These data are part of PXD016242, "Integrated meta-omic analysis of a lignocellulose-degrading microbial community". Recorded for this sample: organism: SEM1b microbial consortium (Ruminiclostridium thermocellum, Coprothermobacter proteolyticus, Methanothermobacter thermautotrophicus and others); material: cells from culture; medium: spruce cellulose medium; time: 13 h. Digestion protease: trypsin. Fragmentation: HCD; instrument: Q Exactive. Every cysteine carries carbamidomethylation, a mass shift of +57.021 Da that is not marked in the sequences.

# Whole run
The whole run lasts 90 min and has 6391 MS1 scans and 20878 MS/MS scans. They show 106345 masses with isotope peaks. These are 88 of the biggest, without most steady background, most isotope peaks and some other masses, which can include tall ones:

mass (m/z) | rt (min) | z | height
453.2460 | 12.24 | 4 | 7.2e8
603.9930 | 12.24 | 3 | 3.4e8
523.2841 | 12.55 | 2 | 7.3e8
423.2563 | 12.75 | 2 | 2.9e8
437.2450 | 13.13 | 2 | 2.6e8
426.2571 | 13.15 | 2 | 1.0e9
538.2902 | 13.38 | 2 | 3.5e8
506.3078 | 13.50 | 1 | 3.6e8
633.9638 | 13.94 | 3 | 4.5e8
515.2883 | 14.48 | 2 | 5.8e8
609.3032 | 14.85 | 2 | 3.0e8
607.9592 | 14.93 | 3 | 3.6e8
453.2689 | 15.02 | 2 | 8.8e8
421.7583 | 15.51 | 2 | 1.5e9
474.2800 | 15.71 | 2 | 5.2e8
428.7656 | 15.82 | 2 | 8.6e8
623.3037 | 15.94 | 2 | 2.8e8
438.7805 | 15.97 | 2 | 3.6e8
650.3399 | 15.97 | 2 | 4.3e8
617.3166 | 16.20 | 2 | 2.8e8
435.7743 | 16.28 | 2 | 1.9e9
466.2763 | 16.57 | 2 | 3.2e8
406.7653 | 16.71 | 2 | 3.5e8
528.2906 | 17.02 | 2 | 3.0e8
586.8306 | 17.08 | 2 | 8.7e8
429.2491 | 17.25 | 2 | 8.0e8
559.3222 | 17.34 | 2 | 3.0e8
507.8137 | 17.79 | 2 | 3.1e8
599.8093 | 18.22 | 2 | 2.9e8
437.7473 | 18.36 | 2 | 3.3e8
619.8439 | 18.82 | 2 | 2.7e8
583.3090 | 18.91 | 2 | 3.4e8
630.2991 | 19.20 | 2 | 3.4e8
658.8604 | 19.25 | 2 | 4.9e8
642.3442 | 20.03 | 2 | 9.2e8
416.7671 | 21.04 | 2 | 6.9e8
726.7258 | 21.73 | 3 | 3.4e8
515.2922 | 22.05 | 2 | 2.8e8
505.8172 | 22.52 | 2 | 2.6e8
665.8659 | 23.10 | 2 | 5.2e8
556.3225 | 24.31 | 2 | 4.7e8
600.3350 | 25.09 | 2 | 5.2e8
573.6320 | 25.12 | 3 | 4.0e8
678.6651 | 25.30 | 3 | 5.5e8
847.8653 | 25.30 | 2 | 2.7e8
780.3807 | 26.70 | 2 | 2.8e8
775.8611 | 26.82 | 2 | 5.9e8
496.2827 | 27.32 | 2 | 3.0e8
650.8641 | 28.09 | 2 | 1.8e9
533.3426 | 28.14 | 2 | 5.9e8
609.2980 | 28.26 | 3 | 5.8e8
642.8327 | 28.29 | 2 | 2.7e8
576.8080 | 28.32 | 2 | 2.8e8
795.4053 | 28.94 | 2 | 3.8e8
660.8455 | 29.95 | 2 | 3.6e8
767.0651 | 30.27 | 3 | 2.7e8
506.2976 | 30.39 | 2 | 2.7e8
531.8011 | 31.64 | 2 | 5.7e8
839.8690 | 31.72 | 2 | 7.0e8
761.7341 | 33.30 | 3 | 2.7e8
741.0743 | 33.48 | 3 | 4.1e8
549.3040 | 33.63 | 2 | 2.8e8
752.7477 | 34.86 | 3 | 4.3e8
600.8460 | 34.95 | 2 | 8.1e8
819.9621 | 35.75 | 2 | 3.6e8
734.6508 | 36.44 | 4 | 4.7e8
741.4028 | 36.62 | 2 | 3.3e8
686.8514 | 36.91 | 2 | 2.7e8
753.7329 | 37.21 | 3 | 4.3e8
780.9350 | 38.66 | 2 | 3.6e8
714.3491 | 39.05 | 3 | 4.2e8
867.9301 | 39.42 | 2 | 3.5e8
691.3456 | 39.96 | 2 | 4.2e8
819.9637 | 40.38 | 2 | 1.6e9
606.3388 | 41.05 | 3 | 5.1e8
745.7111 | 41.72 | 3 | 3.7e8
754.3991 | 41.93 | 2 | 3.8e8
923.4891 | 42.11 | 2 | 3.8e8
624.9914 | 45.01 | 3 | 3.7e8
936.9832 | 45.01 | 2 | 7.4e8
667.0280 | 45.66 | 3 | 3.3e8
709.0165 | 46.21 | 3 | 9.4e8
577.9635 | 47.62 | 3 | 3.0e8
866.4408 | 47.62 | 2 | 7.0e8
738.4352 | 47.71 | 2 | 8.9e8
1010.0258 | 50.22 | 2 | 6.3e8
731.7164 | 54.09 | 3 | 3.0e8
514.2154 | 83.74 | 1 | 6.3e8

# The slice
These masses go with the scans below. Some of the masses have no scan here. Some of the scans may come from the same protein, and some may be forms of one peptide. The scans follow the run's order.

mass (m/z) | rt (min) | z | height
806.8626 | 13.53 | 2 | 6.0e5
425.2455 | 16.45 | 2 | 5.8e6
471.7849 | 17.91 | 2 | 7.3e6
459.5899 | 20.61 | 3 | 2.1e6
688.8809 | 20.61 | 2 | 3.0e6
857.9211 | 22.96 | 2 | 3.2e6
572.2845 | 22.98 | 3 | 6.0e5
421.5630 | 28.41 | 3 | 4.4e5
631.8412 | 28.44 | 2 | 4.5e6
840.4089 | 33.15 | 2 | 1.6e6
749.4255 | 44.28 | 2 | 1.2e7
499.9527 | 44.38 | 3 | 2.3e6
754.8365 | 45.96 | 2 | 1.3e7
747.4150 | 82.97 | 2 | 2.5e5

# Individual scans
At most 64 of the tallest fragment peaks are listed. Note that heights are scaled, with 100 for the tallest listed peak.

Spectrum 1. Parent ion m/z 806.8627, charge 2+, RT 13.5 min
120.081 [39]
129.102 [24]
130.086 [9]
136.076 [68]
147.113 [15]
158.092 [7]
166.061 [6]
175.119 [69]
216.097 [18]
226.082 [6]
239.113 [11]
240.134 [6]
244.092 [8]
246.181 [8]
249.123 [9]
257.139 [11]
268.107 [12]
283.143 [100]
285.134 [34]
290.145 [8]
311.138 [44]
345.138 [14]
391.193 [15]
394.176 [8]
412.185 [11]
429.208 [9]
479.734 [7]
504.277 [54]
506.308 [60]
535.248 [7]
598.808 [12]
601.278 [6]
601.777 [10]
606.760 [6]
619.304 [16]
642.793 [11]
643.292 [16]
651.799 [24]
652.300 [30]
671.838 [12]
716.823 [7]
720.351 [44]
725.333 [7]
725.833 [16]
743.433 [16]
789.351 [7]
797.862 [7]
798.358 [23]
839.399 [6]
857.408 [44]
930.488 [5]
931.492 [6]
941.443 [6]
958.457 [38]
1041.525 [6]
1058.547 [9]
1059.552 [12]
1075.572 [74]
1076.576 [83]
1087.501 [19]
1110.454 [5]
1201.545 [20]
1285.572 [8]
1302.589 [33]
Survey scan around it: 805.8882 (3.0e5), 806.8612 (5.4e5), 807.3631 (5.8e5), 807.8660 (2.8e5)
Ion assignments:
y1 175.119
y2 290.145
y3 391.193
y4 504.277
y5 619.304
y6 720.351
y7 857.408
y7++ 429.208
y8 958.457
y8++ 479.734
y9 1087.501
y10 1201.545
y10++ 601.278
y11 1302.589
y11++ 651.799
y12++ 725.333
b2 311.138
b3 412.185
y1-NH3 158.092
y7-H2O 839.399
y9-H2O++ 535.248
y11-NH3 1285.572
y11-H2O++ 642.793
y12-NH3++ 716.823
b3-H2O 394.176
a2 283.143
p-H2O++ 797.862
p-NH3++ 798.358
int(TN) 216.097
int(NE-H2O) 226.082
int(TH) 239.113
int(NE) 244.092
int(FT) 249.123
int(TNE) 345.138
imm(F) 120.081
imm(Y) 136.076
y11-H2O++ iso1 643.292
y11++ iso1 652.300
Top candidate: YFTNETHTDLTDR
P(correct): 99%
Protein: Iron-containing alcohol dehydrogenase (Cthe_0101, A3DBL3, Acetivibrio thermocellus)

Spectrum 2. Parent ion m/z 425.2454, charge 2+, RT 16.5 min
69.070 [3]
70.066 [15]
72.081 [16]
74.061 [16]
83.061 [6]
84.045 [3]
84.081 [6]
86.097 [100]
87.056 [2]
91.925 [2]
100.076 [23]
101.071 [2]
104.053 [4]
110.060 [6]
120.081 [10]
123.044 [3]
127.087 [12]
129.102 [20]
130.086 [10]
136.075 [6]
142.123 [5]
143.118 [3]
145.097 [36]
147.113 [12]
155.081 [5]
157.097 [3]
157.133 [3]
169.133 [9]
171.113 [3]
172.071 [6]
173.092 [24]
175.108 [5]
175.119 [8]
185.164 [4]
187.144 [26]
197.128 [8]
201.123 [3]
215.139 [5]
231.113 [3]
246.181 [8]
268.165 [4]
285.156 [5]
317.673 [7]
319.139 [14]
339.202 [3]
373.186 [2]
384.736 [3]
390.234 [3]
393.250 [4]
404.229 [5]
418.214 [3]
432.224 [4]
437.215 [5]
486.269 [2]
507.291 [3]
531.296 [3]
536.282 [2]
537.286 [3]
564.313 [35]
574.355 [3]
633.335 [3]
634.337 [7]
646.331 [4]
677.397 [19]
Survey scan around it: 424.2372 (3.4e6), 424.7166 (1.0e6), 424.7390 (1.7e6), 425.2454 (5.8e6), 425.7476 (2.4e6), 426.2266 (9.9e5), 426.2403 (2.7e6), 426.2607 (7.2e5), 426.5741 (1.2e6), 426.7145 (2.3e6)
Ion assignments:
y1 147.113
y2 246.181
y3 393.250
y4 507.291
y5 564.313
y6 677.397
y6++ 339.202
b2 173.092
y1-H2O 129.102
y1-NH3 130.086
b2-H2O 155.081
b3-H2O 268.165
a2 145.097
int(IG-CO) 143.118
int(IG) 171.113
int(GN) 172.071
int(TI-CO) 187.144
int(TI-H2O) 197.128
int(TI) 215.139
int(IGN) 285.156
int(GNF) 319.139
int(IGNF) 432.224
imm(V) 72.081
imm(T) 74.061
imm(K-NH3) 84.081
imm(L/I) 86.097
imm(N) 87.056
imm(F) 120.081
Top candidate: ATIGNFVK
P(correct): 99%
Protein: Iron-containing alcohol dehydrogenase (Cthe_0101, A3DBL3, Acetivibrio thermocellus)

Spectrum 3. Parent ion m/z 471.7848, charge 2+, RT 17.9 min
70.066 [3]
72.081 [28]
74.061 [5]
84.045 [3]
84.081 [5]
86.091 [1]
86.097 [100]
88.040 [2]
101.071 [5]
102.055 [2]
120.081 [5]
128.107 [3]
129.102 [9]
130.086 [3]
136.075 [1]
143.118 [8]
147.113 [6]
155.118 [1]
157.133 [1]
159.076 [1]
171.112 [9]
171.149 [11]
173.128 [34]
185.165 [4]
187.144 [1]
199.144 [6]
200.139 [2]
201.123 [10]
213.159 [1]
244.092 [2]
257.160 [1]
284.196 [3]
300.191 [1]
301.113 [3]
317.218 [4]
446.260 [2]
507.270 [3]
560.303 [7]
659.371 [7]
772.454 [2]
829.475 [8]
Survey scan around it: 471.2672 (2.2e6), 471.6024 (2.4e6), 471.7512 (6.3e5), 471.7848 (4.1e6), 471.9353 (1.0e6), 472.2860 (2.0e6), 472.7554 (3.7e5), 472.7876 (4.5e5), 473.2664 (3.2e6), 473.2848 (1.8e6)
Ion assignments:
y1 147.113
y3 317.218
y4 446.260
y5 560.303
y6 659.371
y7 772.454
y8 829.475
b2 171.112
b3 284.196
y1-H2O 129.102
y1-NH3 130.086
y3-NH3 300.191
a2 143.118
int(LV-CO) 185.165
int(LV) 213.159
int(NE) 244.092
int(NEG) 301.113
imm(V) 72.081
imm(E-H2O) 84.045
imm(K-NH3) 84.081
imm(L/I) 86.097
imm(E) 102.055
Top candidate: LGLVNEGIK
P(correct): 99%
Protein: Iron-containing alcohol dehydrogenase (Cthe_0101, A3DBL3, Acetivibrio thermocellus)

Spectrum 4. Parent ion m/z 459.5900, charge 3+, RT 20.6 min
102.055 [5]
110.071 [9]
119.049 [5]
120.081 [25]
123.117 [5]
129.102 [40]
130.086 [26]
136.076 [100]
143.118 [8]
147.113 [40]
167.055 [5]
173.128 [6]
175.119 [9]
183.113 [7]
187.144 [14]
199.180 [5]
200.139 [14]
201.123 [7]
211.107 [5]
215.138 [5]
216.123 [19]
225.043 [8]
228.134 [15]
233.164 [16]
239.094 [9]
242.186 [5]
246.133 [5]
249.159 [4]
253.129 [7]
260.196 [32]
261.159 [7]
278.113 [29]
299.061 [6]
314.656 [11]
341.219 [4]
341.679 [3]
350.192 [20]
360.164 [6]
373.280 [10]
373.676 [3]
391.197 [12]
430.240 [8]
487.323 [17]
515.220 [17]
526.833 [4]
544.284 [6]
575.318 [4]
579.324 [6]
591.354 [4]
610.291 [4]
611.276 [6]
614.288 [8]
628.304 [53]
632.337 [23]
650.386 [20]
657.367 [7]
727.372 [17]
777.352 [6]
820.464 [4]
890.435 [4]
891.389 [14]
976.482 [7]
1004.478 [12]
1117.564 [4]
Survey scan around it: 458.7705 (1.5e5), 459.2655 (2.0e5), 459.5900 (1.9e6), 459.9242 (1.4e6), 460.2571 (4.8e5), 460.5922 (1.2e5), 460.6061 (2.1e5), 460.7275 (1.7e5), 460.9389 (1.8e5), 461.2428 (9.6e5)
Ion assignments:
y1 147.113
y2 260.196
y3 373.280
y3++ 187.144
y4 487.323
y5 650.386
y9++ 575.318
y10++ 632.337
b2 228.134
b5 628.304
b5++ 314.656
b6 727.372
b7 890.435
b8 1004.478
b9 1117.564
y1-H2O 129.102
y1-NH3 130.086
y2-H2O 242.186
b2-NH3 211.107
b5-H2O 610.291
b5-NH3 611.276
a2 200.139
a8 976.482
int(YN) 278.113
int(NIL) 341.219
int(YNI) 391.197
int(NRED) 515.220
imm(E) 102.055
imm(Y) 136.076
Top candidate: LNREDVYNILK
P(correct): 99%
Protein: Iron-containing alcohol dehydrogenase (Cthe_0101, A3DBL3, Acetivibrio thermocellus)

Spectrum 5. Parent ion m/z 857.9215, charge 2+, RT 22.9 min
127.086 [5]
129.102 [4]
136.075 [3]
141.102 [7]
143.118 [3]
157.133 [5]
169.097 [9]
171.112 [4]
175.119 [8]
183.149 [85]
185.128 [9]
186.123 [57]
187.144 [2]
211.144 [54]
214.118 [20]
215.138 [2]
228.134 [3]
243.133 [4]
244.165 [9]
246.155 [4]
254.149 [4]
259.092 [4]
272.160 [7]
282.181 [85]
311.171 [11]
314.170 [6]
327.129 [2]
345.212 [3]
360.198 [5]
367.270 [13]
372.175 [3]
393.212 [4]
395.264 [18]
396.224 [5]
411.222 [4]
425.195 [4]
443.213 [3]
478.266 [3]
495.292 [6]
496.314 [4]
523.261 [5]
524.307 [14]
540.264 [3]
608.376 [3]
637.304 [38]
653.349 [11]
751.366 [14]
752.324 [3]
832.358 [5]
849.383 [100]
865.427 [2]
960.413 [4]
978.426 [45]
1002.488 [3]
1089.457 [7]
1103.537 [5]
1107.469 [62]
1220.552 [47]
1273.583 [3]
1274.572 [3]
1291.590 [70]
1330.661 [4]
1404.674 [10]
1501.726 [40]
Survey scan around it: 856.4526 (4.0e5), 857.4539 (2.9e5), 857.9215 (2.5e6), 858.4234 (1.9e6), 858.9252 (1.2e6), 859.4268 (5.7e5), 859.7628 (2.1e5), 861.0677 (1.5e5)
Ion assignments:
y1 175.119
y2 246.155
y3 360.198
y4 523.261
y5 637.304
y6 752.324
y7 849.383
y7++ 425.195
y8 978.426
y9 1107.469
y10 1220.552
y11 1291.590
y12 1404.674
y13 1501.726
y13++ 751.366
b2 214.118
b3 311.171
b5 495.292
b6 608.376
y7-NH3 832.358
y8-H2O 960.413
y9-H2O 1089.457
y11-H2O 1273.583
y11-NH3 1274.572
b5-NH3 478.266
a2 186.123
int(IA-CO) 157.133
int(PI-CO) 183.149
int(IA) 185.128
int(PI) 211.144
int(LE-CO) 215.138
int(LE) 243.133
int(EE) 259.092
int(PIA) 282.181
int(ALE) 314.170
int(PDN) 327.129
int(LEE) 372.175
int(PIAL) 395.264
int(ALEE) 443.213
int(PIALE) 524.307
int(PIALEE) 653.349
imm(Y) 136.075
Top candidate: NVPIALEEPDNYNAR
P(correct): 99%
Protein: Iron-containing alcohol dehydrogenase (Cthe_0101, A3DBL3, Acetivibrio thermocellus)
Likely interfering peptide: GITINITHVEYETPK (2+), giving b2 171.112, y2 244.165, b3 272.160, y3 345.212, y7 865.427, y8 1002.488, y9 1103.537, y11 1330.661

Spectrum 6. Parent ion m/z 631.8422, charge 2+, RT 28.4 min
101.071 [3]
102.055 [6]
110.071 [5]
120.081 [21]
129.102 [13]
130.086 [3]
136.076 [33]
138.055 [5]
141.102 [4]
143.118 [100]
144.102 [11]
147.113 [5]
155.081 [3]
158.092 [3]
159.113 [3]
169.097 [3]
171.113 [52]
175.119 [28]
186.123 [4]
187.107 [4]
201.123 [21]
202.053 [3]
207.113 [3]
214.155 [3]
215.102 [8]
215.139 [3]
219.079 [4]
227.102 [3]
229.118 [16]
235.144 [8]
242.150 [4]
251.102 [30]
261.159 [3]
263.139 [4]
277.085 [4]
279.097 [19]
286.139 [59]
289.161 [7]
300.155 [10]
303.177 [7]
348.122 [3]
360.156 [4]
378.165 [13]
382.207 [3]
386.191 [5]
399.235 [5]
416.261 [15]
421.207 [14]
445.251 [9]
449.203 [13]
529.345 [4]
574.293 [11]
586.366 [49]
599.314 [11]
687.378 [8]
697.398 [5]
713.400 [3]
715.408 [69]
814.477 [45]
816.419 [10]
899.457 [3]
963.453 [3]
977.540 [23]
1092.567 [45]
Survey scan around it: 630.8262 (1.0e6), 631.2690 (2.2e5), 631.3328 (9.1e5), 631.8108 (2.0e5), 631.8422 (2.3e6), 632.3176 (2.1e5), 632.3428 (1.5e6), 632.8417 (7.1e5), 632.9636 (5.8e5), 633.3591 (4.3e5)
Ion assignments:
y1 175.119
y2 303.177
y3 416.261
y4 529.345
y5 586.366
y6 715.408
y7 814.477
y8 977.540
y9 1092.567
b2 171.113
b3 286.139
b4 449.203
y1-NH3 158.092
y3-NH3 399.235
y6-H2O 697.398
a2 143.118
a4 421.207
int(VD-CO) 187.107
int(VE-CO) 201.123
int(LQ-CO) 214.155
int(VD) 215.102
int(VE) 229.118
int(YV-CO) 235.144
int(LQ) 242.150
int(DY-CO) 251.102
int(YV) 263.139
int(DY) 279.097
int(EGI) 300.155
int(VDY) 378.165
imm(Q) 101.071
imm(E) 102.055
imm(Y) 136.076
Top candidate: AVDYVEGILQR
P(correct): 99%
Protein: Flavorubredoxin (SAMN05660923_02885, A0A1H3EFA0, Tepidimicrobium xylanilyticum)

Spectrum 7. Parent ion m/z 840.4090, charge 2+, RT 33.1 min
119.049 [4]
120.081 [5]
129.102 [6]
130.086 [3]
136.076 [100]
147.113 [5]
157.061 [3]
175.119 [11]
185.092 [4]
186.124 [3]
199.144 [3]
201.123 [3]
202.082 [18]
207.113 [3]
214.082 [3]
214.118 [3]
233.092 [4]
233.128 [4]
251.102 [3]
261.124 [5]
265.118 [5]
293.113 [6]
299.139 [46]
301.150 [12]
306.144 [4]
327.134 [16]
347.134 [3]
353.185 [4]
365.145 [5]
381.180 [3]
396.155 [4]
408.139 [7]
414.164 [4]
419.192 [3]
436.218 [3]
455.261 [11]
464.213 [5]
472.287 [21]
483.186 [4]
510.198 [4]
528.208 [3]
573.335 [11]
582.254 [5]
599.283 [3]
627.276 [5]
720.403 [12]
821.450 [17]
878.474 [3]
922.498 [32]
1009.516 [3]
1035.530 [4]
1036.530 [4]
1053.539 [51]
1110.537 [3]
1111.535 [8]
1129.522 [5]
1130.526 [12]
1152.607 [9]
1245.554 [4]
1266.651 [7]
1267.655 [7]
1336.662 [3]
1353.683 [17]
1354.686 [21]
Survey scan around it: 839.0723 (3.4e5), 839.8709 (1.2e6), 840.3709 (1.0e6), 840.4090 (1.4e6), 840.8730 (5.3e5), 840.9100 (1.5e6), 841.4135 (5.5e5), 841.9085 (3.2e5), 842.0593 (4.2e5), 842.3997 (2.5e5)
Ion assignments:
y1 175.119
y4 472.287
y5 573.335
y6 720.403
y7 821.450
y8 922.498
y9 1053.539
y10 1152.607
y11 1266.651
y12 1353.683
b2 327.134
b3 414.164
b4 528.208
b5 627.276
y4-NH3 455.261
y9-H2O 1035.530
y12-NH3 1336.662
b3-H2O 396.155
b4-H2O 510.198
a2 299.139
a5 599.283
int(PS) 185.092
int(NV-CO) 186.124
int(SL) 201.123
int(SN) 202.082
int(NV) 214.118
int(YS-H2O) 233.092
int(YS) 251.102
int(SNV) 301.150
int(YSN-H2O) 347.134
int(YSN) 365.145
int(YSNV) 464.213
imm(F) 120.081
imm(Y) 136.076
y9-H2O iso1 1036.530
y11 iso1 1267.655
y12 iso1 1354.686
Top candidate: YYSNVMTTFTPSLR
P(correct): 99%
Protein: Flavorubredoxin (SAMN05660923_02885, A0A1H3EFA0, Tepidimicrobium xylanilyticum)

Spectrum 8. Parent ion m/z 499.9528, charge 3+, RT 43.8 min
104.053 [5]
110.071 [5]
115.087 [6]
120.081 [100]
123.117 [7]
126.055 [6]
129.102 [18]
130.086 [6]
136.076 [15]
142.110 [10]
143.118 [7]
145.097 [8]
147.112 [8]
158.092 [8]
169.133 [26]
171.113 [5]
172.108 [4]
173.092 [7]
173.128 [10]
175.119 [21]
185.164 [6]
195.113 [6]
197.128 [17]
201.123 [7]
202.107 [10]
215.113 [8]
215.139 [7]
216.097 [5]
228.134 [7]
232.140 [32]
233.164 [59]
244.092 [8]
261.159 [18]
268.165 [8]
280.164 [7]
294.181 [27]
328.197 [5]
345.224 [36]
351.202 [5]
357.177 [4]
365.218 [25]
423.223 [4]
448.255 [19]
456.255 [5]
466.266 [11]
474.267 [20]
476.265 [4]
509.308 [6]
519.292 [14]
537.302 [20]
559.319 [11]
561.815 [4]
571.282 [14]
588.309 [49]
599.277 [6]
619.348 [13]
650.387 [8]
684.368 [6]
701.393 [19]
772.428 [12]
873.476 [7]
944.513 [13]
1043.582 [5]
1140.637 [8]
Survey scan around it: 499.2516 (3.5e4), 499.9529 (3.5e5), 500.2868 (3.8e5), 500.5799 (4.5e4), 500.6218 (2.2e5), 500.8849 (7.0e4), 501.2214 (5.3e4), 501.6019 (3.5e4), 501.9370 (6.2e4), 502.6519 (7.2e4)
Ion assignments:
y1 175.119
y2 232.140
y3 345.224
y4 474.267
y5 588.309
y6 701.393
y6++ 351.202
y7 772.428
y8 873.476
y9 944.513
y10 1043.582
y11 1140.637
y12++ 619.348
b2 261.159
y1-NH3 158.092
y2-NH3 215.113
y3-NH3 328.197
y4-H2O 456.255
y5-NH3 571.282
y6-NH3 684.368
y11-H2O++ 561.815
a2 233.164
int(VA-CO) 143.118
int(AT-CO) 145.097
int(PV-CO) 169.133
int(VA) 171.113
int(AT) 173.092
int(PP) 195.113
int(PV) 197.128
int(NE-CO) 216.097
int(LN) 228.134
int(NE) 244.092
int(PVA) 268.165
int(PPV) 294.181
int(LNE) 357.177
int(PPVA) 365.218
int(PPVAT) 466.266
int(PPVATA) 537.302
imm(F) 120.081
Top candidate: LFPPVATALNEIGR
P(correct): 99%
Protein: Flavorubredoxin (SAMN05660923_02885, A0A1H3EFA0, Tepidimicrobium xylanilyticum)

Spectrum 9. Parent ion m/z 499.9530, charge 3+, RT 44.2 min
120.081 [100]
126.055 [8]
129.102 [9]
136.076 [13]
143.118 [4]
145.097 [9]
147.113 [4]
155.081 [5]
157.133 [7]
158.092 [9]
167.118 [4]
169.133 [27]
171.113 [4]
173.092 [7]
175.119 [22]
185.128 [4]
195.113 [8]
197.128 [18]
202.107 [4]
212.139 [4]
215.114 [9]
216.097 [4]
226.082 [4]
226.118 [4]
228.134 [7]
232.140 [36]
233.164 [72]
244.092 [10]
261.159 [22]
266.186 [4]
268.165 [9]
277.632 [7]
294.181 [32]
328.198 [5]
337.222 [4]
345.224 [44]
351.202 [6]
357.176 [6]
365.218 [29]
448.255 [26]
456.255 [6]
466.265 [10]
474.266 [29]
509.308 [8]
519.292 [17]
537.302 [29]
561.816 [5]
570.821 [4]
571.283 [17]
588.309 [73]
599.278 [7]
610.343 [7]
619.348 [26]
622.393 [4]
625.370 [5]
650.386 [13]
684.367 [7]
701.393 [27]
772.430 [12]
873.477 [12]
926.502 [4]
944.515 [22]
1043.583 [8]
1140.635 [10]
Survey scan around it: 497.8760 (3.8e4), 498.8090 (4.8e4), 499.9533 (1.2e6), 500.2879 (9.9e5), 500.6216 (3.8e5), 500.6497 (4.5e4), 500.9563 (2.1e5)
Same precursor as scan 8 and at about the same time. Recurring here: scan 8's y6, y6++, y7, y8, y9, y10, y11 and y12++.
Ion assignments:
y1 175.119
y2 232.140
y3 345.224
y4 474.266
y5 588.309
y6 701.393
y6++ 351.202
y7 772.430
y8 873.477
y9 944.515
y10 1043.583
y11 1140.635
y11++ 570.821
y12++ 619.348
b2 261.159
b6 625.370
y1-NH3 158.092
y2-NH3 215.114
y3-NH3 328.198
y4-H2O 456.255
y5-NH3 571.283
y6-NH3 684.367
y9-H2O 926.502
y11-H2O++ 561.816
y12-H2O++ 610.343
a2 233.164
int(VA-CO) 143.118
int(AT-CO) 145.097
int(AT-H2O) 155.081
int(AL-CO) 157.133
int(PP-CO) 167.118
int(PV-CO) 169.133
int(VA) 171.113
int(AT) 173.092
int(AL) 185.128
int(PP) 195.113
int(PV) 197.128
int(NE-CO) 216.097
int(NE-H2O) 226.082
int(LN) 228.134
int(NE) 244.092
int(PVA) 268.165
int(PPV) 294.181
int(LNE) 357.176
int(PPVA) 365.218
int(PPVAT) 466.265
int(PPVATA) 537.302
imm(F) 120.081
Top candidate: LFPPVATALNEIGR
P(correct): 99%
Protein: Flavorubredoxin (SAMN05660923_02885, A0A1H3EFA0, Tepidimicrobium xylanilyticum)

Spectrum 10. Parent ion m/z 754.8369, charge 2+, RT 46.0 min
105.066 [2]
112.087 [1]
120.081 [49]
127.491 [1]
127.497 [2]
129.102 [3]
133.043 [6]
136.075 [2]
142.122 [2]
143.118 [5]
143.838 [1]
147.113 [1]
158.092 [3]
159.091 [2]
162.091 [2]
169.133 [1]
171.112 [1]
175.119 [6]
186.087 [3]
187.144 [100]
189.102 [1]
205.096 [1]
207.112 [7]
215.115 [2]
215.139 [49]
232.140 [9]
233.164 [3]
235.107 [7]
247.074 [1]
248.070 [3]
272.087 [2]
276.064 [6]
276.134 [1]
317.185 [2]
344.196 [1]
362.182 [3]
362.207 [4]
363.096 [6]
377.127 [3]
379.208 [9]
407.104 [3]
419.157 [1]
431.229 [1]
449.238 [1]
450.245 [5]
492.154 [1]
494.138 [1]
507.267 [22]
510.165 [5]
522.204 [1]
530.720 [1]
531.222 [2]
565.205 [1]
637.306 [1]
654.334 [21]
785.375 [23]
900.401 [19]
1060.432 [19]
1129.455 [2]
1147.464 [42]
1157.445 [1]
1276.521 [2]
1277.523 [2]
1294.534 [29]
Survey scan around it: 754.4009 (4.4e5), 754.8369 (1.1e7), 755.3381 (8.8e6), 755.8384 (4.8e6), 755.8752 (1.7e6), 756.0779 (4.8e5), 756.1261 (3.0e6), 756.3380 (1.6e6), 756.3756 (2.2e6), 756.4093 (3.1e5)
Ion assignments:
y1 175.119
y2 232.140
y3 379.208
y4 450.245
y5 507.267
y6 654.334
y7 785.375
y8 900.401
y9 1060.432
y9++ 530.720
y10 1147.464
y11 1294.534
b2 215.139
b3 362.207
b4 449.238
b11 1277.523
y1-NH3 158.092
y2-NH3 215.115
y3-NH3 362.182
y6-NH3 637.306
y9-NH3++ 522.204
y10-H2O 1129.455
y11-H2O 1276.521
b3-H2O 344.196
b4-H2O 431.229
a2 187.144
int(FG) 205.096
int(FS-CO) 207.112
int(FS) 235.107
int(DM) 247.074
int(SC) 248.070
int(CD) 276.064
int(FGA) 276.134
int(SCD) 363.096
int(CDM) 407.104
int(SCDM) 494.138
int(FSCD) 510.165
imm(R-NH3) 112.087
imm(F) 120.081
imm(C(cam)) 133.043
Top candidate: TLFSCDMFGAFGR
P(correct): 99%
Protein: Flavorubredoxin (SAMN05660923_02885, A0A1H3EFA0, Tepidimicrobium xylanilyticum)

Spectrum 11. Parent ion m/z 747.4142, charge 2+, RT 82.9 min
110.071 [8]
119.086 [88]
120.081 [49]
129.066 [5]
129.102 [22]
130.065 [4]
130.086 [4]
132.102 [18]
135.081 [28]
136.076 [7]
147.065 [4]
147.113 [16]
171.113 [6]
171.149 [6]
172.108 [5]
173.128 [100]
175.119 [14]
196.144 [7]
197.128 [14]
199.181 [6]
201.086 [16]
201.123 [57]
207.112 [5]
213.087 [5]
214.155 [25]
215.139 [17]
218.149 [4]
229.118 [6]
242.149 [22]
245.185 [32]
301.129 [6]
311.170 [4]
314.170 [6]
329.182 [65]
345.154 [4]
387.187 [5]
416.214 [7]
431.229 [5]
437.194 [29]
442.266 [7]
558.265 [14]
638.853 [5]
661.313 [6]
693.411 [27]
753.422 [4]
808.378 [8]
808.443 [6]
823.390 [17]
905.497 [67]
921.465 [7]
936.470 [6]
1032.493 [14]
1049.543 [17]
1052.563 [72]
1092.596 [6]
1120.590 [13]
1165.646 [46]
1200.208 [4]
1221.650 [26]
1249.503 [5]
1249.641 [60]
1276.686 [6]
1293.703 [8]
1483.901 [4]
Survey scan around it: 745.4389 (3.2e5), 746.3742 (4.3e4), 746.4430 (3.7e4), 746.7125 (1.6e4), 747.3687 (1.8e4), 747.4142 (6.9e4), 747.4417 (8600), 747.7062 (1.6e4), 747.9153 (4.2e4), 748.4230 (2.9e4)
Ion assignments: no assignments
Top candidate: none found

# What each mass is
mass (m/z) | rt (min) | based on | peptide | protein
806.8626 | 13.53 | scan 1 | YFTNETHTDLTDR | Iron-containing alcohol dehydrogenase (A3DBL3)
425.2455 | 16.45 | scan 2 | ATIGNFVK | Iron-containing alcohol dehydrogenase (A3DBL3)
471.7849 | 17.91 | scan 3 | LGLVNEGIK | Iron-containing alcohol dehydrogenase (A3DBL3)
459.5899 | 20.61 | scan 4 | LNREDVYNILK | Iron-containing alcohol dehydrogenase (A3DBL3)
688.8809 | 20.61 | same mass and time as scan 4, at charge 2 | LNREDVYNILK | Iron-containing alcohol dehydrogenase (A3DBL3)
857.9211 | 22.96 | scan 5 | NVPIALEEPDNYNAR | Iron-containing alcohol dehydrogenase (A3DBL3)
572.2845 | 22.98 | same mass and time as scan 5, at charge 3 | NVPIALEEPDNYNAR | Iron-containing alcohol dehydrogenase (A3DBL3)
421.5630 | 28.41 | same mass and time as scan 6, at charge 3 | AVDYVEGILQR | Flavorubredoxin (A0A1H3EFA0)
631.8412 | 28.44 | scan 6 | AVDYVEGILQR | Flavorubredoxin (A0A1H3EFA0)
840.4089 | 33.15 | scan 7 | YYSNVMTTFTPSLR | Flavorubredoxin (A0A1H3EFA0)
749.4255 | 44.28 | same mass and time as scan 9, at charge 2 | LFPPVATALNEIGR | Flavorubredoxin (A0A1H3EFA0)
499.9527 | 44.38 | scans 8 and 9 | LFPPVATALNEIGR | Flavorubredoxin (A0A1H3EFA0)
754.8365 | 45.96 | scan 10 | TLFSCDMFGAFGR | Flavorubredoxin (A0A1H3EFA0)
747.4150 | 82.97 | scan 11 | unknown | -

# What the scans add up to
- Scans 1, 2, 3, 4 and 5: 5 peptides of Iron-containing alcohol dehydrogenase (Cthe_0101, A3DBL3, Acetivibrio thermocellus). These scans cover residues 74-82, 203-215, 227-241 and 368-386 of its 389 residues.
- Scans 6, 7, 8, 9 and 10: 4 peptides of Flavorubredoxin (SAMN05660923_02885, A0A1H3EFA0, Tepidimicrobium xylanilyticum). These scans cover residues 161-173, 198-211, 273-283 and 322-335 of its 407 residues.